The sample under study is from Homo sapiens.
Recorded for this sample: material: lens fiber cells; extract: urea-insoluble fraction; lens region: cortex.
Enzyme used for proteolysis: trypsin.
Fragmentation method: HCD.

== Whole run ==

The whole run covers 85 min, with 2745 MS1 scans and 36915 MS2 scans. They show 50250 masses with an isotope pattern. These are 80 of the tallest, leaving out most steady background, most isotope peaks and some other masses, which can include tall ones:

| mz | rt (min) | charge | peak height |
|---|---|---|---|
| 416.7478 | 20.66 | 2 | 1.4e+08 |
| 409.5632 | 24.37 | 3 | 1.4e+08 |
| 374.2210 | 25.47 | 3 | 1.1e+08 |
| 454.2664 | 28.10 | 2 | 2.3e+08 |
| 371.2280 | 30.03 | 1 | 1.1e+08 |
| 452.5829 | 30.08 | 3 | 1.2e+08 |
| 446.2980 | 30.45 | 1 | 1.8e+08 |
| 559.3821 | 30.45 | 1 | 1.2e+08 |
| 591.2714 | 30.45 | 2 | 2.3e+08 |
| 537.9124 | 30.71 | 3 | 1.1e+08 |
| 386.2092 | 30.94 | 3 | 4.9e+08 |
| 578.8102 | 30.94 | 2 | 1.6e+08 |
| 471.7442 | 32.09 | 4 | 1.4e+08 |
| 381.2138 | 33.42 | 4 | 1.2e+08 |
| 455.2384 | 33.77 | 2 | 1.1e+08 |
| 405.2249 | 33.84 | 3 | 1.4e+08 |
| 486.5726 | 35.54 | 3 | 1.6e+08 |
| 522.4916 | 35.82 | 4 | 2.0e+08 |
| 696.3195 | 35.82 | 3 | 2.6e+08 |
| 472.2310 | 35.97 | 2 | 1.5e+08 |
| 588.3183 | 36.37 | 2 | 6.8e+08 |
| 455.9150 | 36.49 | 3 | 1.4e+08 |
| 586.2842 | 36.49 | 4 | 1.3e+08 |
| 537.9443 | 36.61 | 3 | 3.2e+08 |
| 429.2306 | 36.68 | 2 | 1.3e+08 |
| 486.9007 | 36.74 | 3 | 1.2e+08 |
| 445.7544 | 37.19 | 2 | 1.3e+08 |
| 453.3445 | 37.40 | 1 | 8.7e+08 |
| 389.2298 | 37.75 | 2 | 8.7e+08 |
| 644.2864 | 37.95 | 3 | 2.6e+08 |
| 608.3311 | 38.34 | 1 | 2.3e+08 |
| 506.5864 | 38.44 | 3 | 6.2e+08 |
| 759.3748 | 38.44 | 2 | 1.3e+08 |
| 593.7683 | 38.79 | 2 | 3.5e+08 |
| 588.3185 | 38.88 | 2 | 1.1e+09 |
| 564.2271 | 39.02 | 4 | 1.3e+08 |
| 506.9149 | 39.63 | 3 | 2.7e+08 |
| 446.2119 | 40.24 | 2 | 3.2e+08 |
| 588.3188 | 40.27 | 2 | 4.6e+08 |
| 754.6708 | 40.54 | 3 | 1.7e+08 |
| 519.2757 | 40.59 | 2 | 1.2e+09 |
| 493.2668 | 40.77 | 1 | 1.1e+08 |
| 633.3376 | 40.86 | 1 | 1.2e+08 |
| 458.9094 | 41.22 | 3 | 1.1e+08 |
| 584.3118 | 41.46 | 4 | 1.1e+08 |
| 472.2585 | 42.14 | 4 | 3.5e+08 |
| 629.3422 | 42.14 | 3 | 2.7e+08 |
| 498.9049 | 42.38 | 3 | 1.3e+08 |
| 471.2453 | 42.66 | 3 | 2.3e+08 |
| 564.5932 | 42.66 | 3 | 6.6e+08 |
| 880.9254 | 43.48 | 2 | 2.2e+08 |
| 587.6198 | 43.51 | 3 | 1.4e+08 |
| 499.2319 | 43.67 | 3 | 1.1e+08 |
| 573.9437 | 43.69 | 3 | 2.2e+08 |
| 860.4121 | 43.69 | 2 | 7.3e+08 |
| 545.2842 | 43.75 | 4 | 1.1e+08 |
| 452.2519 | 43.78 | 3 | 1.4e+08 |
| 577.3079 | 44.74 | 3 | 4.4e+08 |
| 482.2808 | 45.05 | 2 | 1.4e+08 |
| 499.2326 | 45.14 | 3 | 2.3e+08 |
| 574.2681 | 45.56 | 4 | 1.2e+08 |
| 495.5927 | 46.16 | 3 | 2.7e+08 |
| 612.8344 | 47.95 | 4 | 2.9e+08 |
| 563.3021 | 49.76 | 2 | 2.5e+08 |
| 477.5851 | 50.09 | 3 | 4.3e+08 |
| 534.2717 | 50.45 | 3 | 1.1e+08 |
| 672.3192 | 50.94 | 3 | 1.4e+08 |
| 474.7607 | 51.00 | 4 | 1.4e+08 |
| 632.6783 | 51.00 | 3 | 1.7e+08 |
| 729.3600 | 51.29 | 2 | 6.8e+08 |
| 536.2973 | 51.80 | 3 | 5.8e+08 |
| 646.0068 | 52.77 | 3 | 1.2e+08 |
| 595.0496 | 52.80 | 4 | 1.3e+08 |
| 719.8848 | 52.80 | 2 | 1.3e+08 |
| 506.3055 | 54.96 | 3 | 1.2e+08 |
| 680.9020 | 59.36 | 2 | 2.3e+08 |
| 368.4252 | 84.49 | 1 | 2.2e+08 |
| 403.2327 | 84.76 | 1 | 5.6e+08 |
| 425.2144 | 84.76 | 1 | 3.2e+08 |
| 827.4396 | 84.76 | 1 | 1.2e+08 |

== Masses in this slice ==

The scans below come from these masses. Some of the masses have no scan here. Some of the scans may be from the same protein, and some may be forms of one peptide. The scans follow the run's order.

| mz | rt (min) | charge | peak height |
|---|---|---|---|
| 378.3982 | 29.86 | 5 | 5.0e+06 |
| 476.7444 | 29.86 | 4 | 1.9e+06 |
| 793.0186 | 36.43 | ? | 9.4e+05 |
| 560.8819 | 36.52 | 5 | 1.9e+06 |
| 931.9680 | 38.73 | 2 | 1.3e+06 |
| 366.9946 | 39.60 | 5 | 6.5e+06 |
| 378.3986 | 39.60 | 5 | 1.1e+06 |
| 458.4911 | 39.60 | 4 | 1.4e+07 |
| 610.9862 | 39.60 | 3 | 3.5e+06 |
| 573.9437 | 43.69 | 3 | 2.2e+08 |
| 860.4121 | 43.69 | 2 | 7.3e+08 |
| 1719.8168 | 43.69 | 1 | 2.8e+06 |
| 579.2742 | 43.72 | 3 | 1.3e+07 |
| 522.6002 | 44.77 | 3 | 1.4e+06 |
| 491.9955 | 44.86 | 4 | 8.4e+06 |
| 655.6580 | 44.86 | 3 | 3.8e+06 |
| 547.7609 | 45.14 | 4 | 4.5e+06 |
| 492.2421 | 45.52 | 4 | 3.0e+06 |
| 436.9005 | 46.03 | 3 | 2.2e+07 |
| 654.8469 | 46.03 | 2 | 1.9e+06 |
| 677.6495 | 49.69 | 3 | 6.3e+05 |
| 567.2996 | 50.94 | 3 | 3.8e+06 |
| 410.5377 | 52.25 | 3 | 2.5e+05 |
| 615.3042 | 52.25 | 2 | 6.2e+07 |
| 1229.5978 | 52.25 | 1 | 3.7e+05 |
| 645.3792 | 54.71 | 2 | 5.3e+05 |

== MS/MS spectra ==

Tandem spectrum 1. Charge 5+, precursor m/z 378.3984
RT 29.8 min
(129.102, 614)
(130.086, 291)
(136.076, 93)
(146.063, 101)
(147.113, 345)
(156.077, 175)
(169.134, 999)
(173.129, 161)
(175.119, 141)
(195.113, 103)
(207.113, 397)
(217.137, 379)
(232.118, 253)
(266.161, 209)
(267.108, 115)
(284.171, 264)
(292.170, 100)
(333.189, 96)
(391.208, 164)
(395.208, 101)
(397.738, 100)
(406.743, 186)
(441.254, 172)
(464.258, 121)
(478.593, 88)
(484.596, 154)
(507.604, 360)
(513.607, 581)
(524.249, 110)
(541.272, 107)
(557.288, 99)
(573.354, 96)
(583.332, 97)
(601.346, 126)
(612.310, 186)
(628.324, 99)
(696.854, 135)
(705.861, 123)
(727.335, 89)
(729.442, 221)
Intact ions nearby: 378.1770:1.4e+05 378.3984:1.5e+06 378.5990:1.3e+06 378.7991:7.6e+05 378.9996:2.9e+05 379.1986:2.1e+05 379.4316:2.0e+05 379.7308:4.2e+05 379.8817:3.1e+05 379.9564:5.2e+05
Fragment assignments:
147.113 y1 +K
284.171 y2 +H
207.113 y3(2+) +E
541.272 y4 +Q
612.310 y5 +A
727.335 y6 +D
395.208 b6(2+)
129.102 y1-H2O
130.086 y1-NH3
266.161 y2-H2O
524.249 y4-NH3
391.208 int SFR
Candidate: (cam)-LMSFRPIKMDAQEHK, very weak; else LMSFRPIK(cam)MDAQEHK, very weak

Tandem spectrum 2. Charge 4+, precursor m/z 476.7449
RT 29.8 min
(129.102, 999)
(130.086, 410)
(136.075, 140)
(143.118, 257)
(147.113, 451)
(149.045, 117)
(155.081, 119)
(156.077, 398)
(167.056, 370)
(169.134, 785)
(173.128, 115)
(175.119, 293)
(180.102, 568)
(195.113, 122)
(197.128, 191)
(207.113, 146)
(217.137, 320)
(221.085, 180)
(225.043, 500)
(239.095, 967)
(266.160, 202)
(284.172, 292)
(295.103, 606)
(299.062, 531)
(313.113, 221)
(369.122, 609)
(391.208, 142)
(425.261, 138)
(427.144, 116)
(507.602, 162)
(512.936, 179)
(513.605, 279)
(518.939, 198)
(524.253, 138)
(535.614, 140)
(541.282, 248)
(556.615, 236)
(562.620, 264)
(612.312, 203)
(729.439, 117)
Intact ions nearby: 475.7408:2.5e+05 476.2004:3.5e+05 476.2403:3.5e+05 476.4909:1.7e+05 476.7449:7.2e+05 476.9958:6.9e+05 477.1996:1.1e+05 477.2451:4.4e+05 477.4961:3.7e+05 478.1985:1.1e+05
Fragment assignments:
147.113 y1 +K
284.172 y2 +H
207.113 y3(2+) +E
541.282 y4 +Q
612.312 y5 +A
129.102 y1-H2O
130.086 y1-NH3
266.160 y2-H2O
524.253 y4-NH3
143.118 a1
Candidate: (cam)-LMSFRPIKM(ox)DAQEHK, very weak; else (cam)-LM(ox)SFRPIKMDAQEHK, very weak

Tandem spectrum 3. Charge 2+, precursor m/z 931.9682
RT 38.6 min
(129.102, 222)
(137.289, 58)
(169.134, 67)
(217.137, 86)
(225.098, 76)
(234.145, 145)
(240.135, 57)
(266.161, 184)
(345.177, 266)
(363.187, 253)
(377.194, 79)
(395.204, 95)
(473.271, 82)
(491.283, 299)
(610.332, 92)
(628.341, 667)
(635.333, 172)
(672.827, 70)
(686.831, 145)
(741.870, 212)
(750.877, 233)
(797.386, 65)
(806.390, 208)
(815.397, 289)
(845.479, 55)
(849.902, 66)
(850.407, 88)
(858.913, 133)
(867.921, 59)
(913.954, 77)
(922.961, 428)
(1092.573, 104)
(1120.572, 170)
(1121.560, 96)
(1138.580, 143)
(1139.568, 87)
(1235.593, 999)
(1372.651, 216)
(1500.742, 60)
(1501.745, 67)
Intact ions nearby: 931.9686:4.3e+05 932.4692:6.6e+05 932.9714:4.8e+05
Fragment assignments:
635.333 b5
845.479 b7 +PI
858.913 b14(2+)
129.102 y1-H2O
266.161 y2-H2O
395.204 y3-H2O
849.902 b14-H2O(2+)
850.407 b14-NH3(2+)
217.137 a2
922.961 precursor-H2O(2+)
Candidate: LMSFRPIKM(diox)DAQEHK, weak

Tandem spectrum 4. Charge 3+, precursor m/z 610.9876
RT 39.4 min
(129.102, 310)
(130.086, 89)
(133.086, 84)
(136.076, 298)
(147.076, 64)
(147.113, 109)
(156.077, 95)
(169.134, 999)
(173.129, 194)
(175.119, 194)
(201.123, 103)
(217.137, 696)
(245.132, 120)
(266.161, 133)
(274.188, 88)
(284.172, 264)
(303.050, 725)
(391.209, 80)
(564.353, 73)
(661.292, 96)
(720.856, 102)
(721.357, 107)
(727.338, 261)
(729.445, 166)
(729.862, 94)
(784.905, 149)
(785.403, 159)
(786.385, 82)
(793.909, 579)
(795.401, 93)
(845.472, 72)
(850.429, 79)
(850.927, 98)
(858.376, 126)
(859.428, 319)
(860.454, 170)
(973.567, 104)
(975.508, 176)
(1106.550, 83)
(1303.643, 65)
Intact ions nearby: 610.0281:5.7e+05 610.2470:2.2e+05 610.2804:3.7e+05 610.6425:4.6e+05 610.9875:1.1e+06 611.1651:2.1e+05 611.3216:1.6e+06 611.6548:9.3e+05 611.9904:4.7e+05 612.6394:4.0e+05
Fragment assignments:
147.113 y1 +K
284.172 y2 +H
727.338 y6
858.376 y7 +M
793.909 y13(2+)
859.428 y14(2+) +M
245.132 b2 +LM
845.472 b7
973.567 b8 +K
129.102 y1-H2O
130.086 y1-NH3
266.161 y2-H2O
784.905 y13-H2O(2+)
785.403 y13-NH3(2+)
850.429 y14-H2O(2+)
217.137 a2
391.209 int SFR
850.927 y14-H2O(2+) isotope
Candidate: LMSFRPIKMDAQEHK, very strong

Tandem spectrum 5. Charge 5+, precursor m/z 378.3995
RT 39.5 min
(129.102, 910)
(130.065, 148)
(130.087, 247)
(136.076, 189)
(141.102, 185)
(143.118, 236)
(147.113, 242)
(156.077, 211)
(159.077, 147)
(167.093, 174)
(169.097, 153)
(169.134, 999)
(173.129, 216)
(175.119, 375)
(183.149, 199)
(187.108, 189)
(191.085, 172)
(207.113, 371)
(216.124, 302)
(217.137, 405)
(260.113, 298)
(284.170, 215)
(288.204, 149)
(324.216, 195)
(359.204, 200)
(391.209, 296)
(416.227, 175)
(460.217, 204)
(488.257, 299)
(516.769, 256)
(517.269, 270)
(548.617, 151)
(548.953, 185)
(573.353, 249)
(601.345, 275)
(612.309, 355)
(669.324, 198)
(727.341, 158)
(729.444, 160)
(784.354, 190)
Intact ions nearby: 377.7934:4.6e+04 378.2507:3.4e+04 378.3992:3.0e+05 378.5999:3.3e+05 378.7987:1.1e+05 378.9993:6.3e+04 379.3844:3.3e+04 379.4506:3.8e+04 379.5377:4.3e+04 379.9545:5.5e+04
Fragment assignments:
147.113 y1 +K
284.170 y2 +H
207.113 y3(2+) +E
612.309 y5 +AQ
727.341 y6 +D
129.102 y1-H2O
130.087 y1-NH3
143.118 a1
Candidate: (cam)-LMSFRPIKMDAQEHK, very weak; else LMSFRPIK(cam)MDAQEHK, very weak

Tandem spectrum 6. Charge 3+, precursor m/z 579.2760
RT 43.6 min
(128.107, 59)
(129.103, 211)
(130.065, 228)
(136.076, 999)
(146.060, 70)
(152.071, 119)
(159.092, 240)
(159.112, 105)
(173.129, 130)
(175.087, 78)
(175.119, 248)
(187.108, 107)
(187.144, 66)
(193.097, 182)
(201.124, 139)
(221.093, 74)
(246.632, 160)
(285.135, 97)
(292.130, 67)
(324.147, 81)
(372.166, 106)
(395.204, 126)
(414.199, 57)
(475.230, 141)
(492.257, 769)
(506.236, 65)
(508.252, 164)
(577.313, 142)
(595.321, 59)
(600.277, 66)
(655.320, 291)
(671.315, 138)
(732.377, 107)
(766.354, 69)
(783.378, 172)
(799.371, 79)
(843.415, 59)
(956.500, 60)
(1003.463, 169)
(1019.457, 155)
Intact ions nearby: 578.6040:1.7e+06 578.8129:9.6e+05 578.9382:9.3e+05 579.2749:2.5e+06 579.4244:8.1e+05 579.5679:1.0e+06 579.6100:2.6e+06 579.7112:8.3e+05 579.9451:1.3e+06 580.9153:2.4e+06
Fragment assignments: no assignments
Candidate: no confident match

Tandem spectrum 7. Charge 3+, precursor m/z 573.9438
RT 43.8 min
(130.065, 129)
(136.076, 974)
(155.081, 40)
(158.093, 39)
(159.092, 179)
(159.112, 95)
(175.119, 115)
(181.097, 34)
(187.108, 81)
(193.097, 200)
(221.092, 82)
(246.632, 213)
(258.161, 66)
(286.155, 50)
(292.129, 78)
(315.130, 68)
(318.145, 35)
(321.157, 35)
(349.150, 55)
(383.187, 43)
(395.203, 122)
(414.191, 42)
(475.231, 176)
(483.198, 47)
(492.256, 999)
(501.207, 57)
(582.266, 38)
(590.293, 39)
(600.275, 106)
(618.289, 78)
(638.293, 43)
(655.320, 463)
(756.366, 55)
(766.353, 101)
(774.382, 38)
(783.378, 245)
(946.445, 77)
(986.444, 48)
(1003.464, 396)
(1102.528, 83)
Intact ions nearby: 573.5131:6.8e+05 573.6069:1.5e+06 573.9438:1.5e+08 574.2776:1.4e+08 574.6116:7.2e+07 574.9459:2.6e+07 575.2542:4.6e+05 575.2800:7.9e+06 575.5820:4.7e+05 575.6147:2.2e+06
Fragment assignments:
175.119 y1 +R
395.203 y3 +GY
492.256 y4 +P
246.632 y4(2+)
655.320 y5 +Y
783.378 y6 +Q
946.445 y7 +Y
1003.464 y8 +G
1102.528 y9 +V
187.108 b2 +VS
618.289 b6
774.382 b8 +VG
158.093 y1-NH3
321.157 y2-NH3
475.231 y4-NH3
638.293 y5-NH3
766.353 y6-NH3
986.444 y8-NH3
600.275 b6-H2O
756.366 b8-H2O
159.112 a2
590.293 a6
155.081 int PG
193.097 int GY-CO
221.092 int GY
258.161 int WV-CO
286.155 int WV
292.129 int YQ
318.145 int YPG
349.150 int GYQ
136.076 imm(Y)
159.092 imm(W)
Candidate: VSSGTWVGYQYPGYR, very strong

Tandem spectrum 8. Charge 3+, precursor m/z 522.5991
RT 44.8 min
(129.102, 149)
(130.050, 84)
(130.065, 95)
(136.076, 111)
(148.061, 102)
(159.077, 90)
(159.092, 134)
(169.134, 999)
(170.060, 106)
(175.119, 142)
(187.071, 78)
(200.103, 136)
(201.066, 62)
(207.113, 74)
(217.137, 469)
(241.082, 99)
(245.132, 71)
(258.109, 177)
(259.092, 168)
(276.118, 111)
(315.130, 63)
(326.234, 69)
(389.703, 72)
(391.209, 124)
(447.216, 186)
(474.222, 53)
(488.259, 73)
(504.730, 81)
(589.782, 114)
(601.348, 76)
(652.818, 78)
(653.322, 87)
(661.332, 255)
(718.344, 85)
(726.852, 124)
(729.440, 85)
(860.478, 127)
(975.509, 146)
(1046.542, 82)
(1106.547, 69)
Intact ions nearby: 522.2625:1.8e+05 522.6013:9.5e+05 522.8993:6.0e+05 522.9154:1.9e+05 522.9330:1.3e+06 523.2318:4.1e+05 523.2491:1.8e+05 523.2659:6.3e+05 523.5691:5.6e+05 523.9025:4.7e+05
Against scan 4, the neutral mass is about 265.17 Da lighter. The peaks in common include that scan's b2. Shifted by that mass, divided by the ion's charge: scan 4's y13(2+) to 661.332 (y11(2+) here), y14(2+) to 726.852 (y12(2+) here).
Fragment assignments:
148.061 y1 +E
276.118 y2 +Q
661.332 y11(2+)
726.852 y12(2+) +M
245.132 b2 +LM
130.050 y1-H2O
258.109 y2-H2O
259.092 y2-NH3
652.818 y11-NH3(2+)
718.344 y12-NH3(2+)
217.137 a2
315.130 int DAQ
391.209 int SFR
488.259 int SFRP
653.322 y11-NH3(2+) isotope
Candidate: LMSFRPIKMDAQE, strong

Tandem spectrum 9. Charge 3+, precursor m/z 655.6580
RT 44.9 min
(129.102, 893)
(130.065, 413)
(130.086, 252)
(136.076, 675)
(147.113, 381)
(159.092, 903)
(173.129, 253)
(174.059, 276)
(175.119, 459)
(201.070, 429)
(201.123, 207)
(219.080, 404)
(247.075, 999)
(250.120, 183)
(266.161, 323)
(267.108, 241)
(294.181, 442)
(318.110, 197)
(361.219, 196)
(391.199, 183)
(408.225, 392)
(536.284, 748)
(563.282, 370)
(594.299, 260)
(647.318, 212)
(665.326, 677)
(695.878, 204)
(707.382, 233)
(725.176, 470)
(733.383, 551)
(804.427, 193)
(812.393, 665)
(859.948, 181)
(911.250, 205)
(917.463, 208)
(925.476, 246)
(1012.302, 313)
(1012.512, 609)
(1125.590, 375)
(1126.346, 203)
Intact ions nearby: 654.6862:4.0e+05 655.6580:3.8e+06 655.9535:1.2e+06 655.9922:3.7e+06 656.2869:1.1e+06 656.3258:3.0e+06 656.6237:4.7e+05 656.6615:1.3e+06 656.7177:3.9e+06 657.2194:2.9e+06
Fragment assignments:
147.113 y1 +K
294.181 y2 +F
408.225 y3 +N
536.284 y5 +GA
665.326 y6 +E
812.393 y7 +F
925.476 y8 +L
1012.512 y9 +S
1125.590 y10 +I
695.878 y12(2+) +HK
859.948 y15(2+) +AQE
917.463 y16(2+) +D
247.075 b2 +MD
318.110 b3 +A
129.102 y1-H2O
130.086 y1-NH3
391.199 y3-NH3
647.318 y6-H2O
219.080 a2
173.129 int IS-CO
201.123 int IS
266.161 int HK
267.108 int EH
Candidate: MDAQEHKISLFEGANFK, very strong

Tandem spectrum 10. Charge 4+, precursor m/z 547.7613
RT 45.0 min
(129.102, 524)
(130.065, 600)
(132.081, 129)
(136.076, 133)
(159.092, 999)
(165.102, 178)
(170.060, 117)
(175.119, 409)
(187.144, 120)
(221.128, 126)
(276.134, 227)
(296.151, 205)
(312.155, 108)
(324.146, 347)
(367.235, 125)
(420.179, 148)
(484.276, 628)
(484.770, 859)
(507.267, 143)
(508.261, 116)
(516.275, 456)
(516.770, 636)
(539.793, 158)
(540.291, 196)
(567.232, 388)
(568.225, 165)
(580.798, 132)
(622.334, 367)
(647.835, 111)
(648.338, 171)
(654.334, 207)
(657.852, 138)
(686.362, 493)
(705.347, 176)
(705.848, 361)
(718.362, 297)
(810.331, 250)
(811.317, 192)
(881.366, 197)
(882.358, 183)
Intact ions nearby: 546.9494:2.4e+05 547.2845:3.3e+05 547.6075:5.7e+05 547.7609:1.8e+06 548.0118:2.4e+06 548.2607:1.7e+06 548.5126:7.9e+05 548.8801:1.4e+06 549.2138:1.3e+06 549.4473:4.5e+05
Fragment assignments:
175.119 y1 +R
516.275 y8(2+)
580.798 y9(2+) +Q(deam)
654.334 y10(2+) +F
718.362 y12(2+) +GA
324.146 b2 +HW
567.232 b4 +NE
810.331 b6 +WG
881.366 b7 +A
484.276 y8-CH4SO(2+)
507.267 y8-H2O(2+)
622.334 y10-CH4SO(2+)
686.362 y12-CH4SO(2+)
420.179 b3-H2O
296.151 a2
276.134 int GAF
159.092 imm(W)
Candidate: HWNEWGAFQ(deam)PQM(ox)QSLRR, weak; else HWNEWGAFQPQM(ox)Q(deam)SLRR, very weak; else HWNEWGAFQPQ(deam)M(ox)QSLRR, very weak; else HWNEWGAFQ(deam)P(ox)QMQSLRR, very weak

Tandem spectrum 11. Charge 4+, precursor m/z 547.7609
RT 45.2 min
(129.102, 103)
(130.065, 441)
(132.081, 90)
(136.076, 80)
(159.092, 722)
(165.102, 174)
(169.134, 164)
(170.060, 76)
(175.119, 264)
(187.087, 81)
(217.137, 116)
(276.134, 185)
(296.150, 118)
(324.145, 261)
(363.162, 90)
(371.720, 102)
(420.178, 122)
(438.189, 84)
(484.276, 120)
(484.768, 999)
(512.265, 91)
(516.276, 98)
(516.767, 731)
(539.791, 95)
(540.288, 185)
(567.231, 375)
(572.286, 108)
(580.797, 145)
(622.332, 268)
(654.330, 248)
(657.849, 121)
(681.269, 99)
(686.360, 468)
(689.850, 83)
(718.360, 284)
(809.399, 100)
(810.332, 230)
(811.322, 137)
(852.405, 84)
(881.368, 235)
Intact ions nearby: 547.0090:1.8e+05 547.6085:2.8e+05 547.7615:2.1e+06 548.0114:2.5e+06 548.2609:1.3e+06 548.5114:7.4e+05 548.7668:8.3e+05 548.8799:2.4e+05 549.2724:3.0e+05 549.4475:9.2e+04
Fragment assignments:
175.119 y1 +R
516.767 y8(2+)
580.797 y9(2+) +Q
654.330 y10(2+) +F
689.850 y11(2+) +A
718.360 y12(2+) +G
324.145 b2 +HW
438.189 b3 +N
567.231 b4 +E
810.332 b6 +WG
881.368 b7 +A
484.768 y8-CH4SO(2+)
572.286 y9-NH3(2+)
622.332 y10-CH4SO(2+)
657.849 y11-CH4SO(2+)
686.360 y12-CH4SO(2+)
420.178 b3-H2O
296.150 a2
276.134 int FQ
159.092 imm(W)
Candidate: HWNEWGAFQPQM(ox)Q(deam)SLRR, weak; else HWNEWGAFQPQ(deam)M(ox)QSLRR, weak; else HWNEWGAFQP(ox)Q(deam)MQSLRR, very weak

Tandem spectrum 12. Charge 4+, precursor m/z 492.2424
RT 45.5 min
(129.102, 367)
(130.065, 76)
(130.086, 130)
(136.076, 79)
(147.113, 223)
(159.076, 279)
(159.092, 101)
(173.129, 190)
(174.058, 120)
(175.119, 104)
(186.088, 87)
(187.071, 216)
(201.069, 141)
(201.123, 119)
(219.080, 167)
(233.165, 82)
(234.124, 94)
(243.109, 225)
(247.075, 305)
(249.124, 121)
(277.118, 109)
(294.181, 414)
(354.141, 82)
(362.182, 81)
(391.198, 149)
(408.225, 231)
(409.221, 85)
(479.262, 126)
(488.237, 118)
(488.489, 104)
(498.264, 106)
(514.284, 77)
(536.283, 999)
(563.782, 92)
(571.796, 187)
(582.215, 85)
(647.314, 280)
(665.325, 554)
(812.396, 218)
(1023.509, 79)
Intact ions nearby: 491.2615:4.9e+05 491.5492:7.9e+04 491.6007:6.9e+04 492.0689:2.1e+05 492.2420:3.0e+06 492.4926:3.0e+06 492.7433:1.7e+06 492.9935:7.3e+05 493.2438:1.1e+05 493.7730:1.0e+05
Relative to scan 9, the neutral mass is about 0.99 Da heavier. Recurring here: scan 9's b2, y1, y2, y3, y5, y6 and y7.
Fragment assignments:
147.113 y1 +K
294.181 y2 +F
408.225 y3 +N
479.262 y4 +A
536.283 y5 +G
665.325 y6 +E
812.396 y7 +F
247.075 b2 +MD
129.102 y1-H2O
130.086 y1-NH3
391.198 y3-NH3
647.314 y6-H2O
219.080 a2
159.076 int DA-CO
173.129 int IS-CO
186.088 int AN
187.071 int DA
201.123 int IS
243.109 int GAN
249.124 int FE-CO
277.118 int FE
Candidate: MDAQ(deam)EHKISLFEGANFK, moderate; else MDAQEHKISLFEGANFK isolated at M+1, very weak

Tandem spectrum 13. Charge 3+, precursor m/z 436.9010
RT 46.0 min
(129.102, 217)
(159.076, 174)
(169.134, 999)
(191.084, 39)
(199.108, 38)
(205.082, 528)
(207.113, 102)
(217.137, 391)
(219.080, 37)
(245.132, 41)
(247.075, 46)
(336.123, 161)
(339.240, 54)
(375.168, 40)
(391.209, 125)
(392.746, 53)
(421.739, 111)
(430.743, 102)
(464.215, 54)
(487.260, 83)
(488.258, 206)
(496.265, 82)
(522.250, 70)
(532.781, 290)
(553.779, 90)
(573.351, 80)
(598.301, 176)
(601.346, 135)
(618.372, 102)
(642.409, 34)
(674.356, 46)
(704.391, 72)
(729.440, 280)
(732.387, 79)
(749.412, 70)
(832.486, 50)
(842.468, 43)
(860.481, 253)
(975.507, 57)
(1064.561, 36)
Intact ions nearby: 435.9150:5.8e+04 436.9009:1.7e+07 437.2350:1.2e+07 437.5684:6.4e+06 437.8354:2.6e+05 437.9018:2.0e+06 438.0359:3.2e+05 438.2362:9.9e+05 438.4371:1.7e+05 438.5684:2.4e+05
Compared with scan 8, the neutral mass is about 257.09 Da lighter. Shared peaks include scan 8's b2. Shifted by that mass, divided by the ion's charge: scan 8's y11(2+) to 532.781 (y9(2+) here), y12(2+) to 598.301 (y10(2+) here).
Fragment assignments:
205.082 y2 +DA
336.123 y3 +M
464.215 y4 +K
674.356 y6 +PI
1064.561 y9 +SFR
532.781 y9(2+)
598.301 y10(2+) +M
245.132 b2 +LM
732.387 b6
217.137 a2
704.391 a6
339.240 int PIK
375.168 int KMD
391.209 int SFR
488.258 int SFRP
522.250 int MSFR
Candidate: LMSFRPIKMDA, very strong

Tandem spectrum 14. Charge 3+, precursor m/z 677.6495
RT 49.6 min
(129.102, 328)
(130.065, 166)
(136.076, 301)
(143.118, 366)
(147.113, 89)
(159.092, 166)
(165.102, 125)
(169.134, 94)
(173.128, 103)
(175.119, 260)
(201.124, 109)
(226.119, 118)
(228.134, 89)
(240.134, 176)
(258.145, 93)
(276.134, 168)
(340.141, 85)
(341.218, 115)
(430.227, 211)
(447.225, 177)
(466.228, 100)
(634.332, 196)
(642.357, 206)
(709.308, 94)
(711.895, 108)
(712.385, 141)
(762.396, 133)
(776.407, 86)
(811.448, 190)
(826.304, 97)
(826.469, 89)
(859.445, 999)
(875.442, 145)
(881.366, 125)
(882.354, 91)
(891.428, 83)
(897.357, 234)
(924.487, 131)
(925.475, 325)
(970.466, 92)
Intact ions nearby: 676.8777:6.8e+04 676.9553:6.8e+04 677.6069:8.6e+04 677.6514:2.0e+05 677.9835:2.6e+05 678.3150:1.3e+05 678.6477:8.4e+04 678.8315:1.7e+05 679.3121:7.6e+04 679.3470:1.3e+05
Fragment assignments:
175.119 y1 +R
634.332 y5
762.396 y6 +Q
859.445 y7 +P
430.227 y7(2+)
340.141 b2 +HW(ox)
897.357 b7
276.134 int GAF
159.092 imm(W)
Candidate: HW(ox)NEWGAFQPQMQSLR, very weak; else H(ox)WNEWGAFQPQMQSLR, very weak

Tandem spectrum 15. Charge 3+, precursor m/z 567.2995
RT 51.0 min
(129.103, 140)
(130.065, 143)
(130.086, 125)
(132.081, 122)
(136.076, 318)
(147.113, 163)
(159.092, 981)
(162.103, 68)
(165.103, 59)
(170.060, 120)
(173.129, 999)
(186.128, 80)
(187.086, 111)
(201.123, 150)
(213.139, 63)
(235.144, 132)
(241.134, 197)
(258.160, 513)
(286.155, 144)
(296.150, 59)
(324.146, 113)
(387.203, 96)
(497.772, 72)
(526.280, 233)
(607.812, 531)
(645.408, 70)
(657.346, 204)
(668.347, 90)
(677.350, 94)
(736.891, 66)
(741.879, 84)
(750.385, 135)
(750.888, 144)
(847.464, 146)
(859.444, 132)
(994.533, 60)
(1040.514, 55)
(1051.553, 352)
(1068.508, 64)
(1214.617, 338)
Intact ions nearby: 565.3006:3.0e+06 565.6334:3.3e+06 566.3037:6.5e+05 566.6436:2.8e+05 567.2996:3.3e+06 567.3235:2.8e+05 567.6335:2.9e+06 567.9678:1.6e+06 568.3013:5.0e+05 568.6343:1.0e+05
Fragment assignments:
147.113 y1 +K
645.408 y6
847.464 y8 +SD
994.533 y9 +F
497.772 y9(2+)
1051.553 y10 +G
526.280 y10(2+)
1214.617 y11 +Y
607.812 y11(2+)
657.346 y12(2+) +V
750.385 y13(2+) +W
201.123 b2 +SL
387.203 b3 +W
129.103 y1-H2O
130.086 y1-NH3
741.879 y13-NH3(2+)
173.129 a2
258.160 int WV-CO
286.155 int WV
136.076 imm(Y)
159.092 imm(W)
750.888 y13(2+) isotope
Candidate: SLWVYGFSDRVGSVK, very strong

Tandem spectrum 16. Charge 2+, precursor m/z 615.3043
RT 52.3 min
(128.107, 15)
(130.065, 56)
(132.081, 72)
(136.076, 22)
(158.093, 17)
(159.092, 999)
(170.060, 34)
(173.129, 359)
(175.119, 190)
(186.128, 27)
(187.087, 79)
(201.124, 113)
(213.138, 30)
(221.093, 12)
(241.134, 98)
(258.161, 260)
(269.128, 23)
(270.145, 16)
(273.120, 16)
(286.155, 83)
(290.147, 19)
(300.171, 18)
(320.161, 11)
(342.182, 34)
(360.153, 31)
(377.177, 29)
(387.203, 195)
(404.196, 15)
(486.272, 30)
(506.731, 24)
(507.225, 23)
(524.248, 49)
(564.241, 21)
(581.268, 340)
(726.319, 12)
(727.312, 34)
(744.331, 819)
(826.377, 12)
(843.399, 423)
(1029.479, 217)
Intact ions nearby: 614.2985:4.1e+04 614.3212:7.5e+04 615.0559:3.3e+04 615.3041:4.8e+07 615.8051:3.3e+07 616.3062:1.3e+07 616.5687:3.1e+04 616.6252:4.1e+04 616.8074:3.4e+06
Compared with scan 15, this peptide measures about 470.28 Da lighter. The peaks in common include scan 15's b2 and b3. Shifted by that mass: scan 15's y6 to 175.119 (y1 here), y8 to 377.177 (y3 here), y9 to 524.248 (y4 here), y10 to 581.268 (y5 here), y11 to 744.331 (y6 here).
Fragment assignments:
175.119 y1 +R
290.147 y2 +D
377.177 y3 +S
524.248 y4 +F
581.268 y5 +G
744.331 y6 +Y
843.399 y7 +V
1029.479 y8 +W
201.124 b2 +SL
387.203 b3 +W
486.272 b4 +V
158.093 y1-NH3
273.120 y2-NH3
360.153 y3-NH3
507.225 y4-NH3
564.241 y5-NH3
726.319 y6-H2O
727.312 y6-NH3
826.377 y7-NH3
506.731 y8-NH3(2+)
173.129 a2
221.093 int YG
258.161 int WV-CO
286.155 int WV
300.171 int LW
320.161 int VYG
136.076 imm(Y)
159.092 imm(W)
Candidate: SLWVYGFSDR, very strong

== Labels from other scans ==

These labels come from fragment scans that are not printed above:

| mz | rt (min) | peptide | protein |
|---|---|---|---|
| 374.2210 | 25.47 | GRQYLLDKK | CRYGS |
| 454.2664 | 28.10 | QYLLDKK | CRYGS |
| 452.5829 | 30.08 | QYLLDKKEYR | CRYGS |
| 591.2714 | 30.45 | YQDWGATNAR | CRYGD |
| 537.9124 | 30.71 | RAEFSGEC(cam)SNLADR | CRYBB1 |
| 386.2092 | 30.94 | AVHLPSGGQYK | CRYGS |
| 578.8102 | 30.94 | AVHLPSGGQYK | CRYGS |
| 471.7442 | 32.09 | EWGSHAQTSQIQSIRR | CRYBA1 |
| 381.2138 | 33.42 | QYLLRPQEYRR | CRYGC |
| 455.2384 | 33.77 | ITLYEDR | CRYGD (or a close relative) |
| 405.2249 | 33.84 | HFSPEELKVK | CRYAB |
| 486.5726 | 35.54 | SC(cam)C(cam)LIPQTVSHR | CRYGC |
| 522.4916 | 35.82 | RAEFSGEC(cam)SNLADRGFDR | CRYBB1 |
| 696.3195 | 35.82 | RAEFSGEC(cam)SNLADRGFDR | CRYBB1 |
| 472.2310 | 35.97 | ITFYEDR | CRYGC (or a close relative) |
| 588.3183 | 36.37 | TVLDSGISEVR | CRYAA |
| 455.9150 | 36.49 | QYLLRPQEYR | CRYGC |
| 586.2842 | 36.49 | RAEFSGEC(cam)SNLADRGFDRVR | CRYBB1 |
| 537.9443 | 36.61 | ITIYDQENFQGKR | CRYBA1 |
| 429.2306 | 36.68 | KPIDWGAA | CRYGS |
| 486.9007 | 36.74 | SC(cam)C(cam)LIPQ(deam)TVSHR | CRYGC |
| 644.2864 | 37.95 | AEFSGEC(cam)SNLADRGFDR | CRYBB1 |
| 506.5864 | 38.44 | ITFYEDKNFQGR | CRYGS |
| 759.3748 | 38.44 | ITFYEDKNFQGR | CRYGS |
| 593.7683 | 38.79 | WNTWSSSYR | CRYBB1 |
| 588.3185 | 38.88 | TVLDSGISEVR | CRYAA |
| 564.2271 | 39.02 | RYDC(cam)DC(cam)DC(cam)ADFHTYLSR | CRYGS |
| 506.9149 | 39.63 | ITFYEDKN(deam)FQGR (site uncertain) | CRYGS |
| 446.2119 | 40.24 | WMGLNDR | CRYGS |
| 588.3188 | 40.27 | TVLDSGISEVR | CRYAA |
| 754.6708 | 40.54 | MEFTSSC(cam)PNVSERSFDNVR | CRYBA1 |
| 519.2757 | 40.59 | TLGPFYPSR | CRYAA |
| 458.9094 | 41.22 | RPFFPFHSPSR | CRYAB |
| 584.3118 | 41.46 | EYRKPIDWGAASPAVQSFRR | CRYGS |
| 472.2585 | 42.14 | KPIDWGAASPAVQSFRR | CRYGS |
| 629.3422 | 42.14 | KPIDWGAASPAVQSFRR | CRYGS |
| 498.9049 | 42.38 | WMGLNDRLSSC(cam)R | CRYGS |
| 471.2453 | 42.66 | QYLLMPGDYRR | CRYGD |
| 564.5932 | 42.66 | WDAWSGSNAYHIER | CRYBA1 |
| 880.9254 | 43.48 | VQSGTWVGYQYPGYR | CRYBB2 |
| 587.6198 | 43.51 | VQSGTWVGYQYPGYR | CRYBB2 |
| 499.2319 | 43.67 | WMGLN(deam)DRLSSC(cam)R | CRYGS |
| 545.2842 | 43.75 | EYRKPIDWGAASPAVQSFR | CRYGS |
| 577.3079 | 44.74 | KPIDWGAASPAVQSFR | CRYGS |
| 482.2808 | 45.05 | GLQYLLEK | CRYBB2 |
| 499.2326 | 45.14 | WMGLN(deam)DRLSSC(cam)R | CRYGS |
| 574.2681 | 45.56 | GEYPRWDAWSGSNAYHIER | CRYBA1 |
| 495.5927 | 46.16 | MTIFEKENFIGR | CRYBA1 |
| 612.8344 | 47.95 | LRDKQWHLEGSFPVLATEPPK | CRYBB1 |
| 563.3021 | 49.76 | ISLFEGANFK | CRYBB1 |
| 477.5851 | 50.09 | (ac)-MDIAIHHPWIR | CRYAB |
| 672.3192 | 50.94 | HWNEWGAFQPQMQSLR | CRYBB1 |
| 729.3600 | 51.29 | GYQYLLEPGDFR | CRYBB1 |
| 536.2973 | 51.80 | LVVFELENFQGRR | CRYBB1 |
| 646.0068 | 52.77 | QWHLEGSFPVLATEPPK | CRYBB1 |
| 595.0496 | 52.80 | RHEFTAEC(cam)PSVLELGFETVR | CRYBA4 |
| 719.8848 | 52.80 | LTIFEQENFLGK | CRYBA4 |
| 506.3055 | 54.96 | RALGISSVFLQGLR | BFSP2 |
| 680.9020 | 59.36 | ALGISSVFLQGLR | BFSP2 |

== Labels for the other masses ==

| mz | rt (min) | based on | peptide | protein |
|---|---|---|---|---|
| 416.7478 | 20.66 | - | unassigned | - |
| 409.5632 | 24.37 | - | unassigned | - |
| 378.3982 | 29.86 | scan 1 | (cam)-LMSFRPIKMDAQEHK (only a guess) | CRYBB1, if the peptide is right |
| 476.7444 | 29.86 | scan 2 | (cam)-LMSFRPIKM(ox)DAQEHK (only a guess) | CRYBB1, if the peptide is right |
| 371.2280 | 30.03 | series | probably an ethoxylated polymer, one of a series 44.026 Da apart in neutral mass | - |
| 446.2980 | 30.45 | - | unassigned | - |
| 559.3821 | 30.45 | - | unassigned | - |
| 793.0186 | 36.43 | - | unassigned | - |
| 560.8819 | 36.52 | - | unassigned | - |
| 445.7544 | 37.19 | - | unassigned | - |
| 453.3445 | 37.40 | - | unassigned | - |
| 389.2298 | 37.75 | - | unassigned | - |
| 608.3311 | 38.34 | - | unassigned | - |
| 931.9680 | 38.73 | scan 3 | LMSFRPIKM(diox)DAQEHK (only a guess) | CRYBB1, if the peptide is right |
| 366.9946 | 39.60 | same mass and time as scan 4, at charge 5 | LMSFRPIKMDAQEHK | CRYBB1 |
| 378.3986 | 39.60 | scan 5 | (cam)-LMSFRPIKMDAQEHK (only a guess) | CRYBB1, if the peptide is right |
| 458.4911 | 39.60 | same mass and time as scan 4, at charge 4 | LMSFRPIKMDAQEHK | CRYBB1 |
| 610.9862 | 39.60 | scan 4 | LMSFRPIKMDAQEHK | CRYBB1 |
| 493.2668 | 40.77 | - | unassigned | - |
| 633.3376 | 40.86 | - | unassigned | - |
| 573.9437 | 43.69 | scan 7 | VSSGTWVGYQYPGYR | CRYBB1 |
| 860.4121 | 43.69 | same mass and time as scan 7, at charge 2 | VSSGTWVGYQYPGYR | CRYBB1 |
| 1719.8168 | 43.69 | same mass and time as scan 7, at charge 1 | VSSGTWVGYQYPGYR | CRYBB1 |
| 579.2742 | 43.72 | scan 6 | unassigned | - |
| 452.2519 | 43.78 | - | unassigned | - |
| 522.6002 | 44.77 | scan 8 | LMSFRPIKMDAQE | CRYBB1 |
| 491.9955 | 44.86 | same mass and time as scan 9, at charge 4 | MDAQEHKISLFEGANFK | CRYBB1 |
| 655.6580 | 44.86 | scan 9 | MDAQEHKISLFEGANFK | CRYBB1 |
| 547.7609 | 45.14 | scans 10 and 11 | HWNEWGAFQ(deam)PQM(ox)QSLRR (site uncertain) | CRYBB1 |
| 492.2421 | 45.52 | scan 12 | MDAQ(deam)EHKISLFEGANFK (uncertain) | CRYBB1 |
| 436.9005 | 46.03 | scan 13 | LMSFRPIKMDA | CRYBB1 |
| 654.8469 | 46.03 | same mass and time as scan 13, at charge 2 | LMSFRPIKMDA | CRYBB1 |
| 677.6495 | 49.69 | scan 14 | HW(ox)NEWGAFQPQMQSLR (only a guess) | CRYBB1, if the peptide is right |
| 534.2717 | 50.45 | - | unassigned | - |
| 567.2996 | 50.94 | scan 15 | SLWVYGFSDRVGSVK | CRYBB1 |
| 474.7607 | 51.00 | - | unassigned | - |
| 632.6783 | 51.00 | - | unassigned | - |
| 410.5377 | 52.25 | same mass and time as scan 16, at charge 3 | SLWVYGFSDR | CRYBB1 |
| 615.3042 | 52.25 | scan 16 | SLWVYGFSDR | CRYBB1 |
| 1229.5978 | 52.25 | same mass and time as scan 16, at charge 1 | SLWVYGFSDR | CRYBB1 |
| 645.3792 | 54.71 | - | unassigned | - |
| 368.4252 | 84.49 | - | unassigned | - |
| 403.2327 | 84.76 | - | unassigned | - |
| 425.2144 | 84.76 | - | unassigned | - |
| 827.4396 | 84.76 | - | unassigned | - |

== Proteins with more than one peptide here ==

- Scans 4, 7, 8, 9, 10, 11, 12, 13, 15 and 16: 8 peptides of Beta-crystallin B1 (CRYBB1, P53674). These scans cover residues 136-160, 173-202 and 215-231 of its 252 residues. Scans 1, 2, 3, 5 and 14 may belong here too.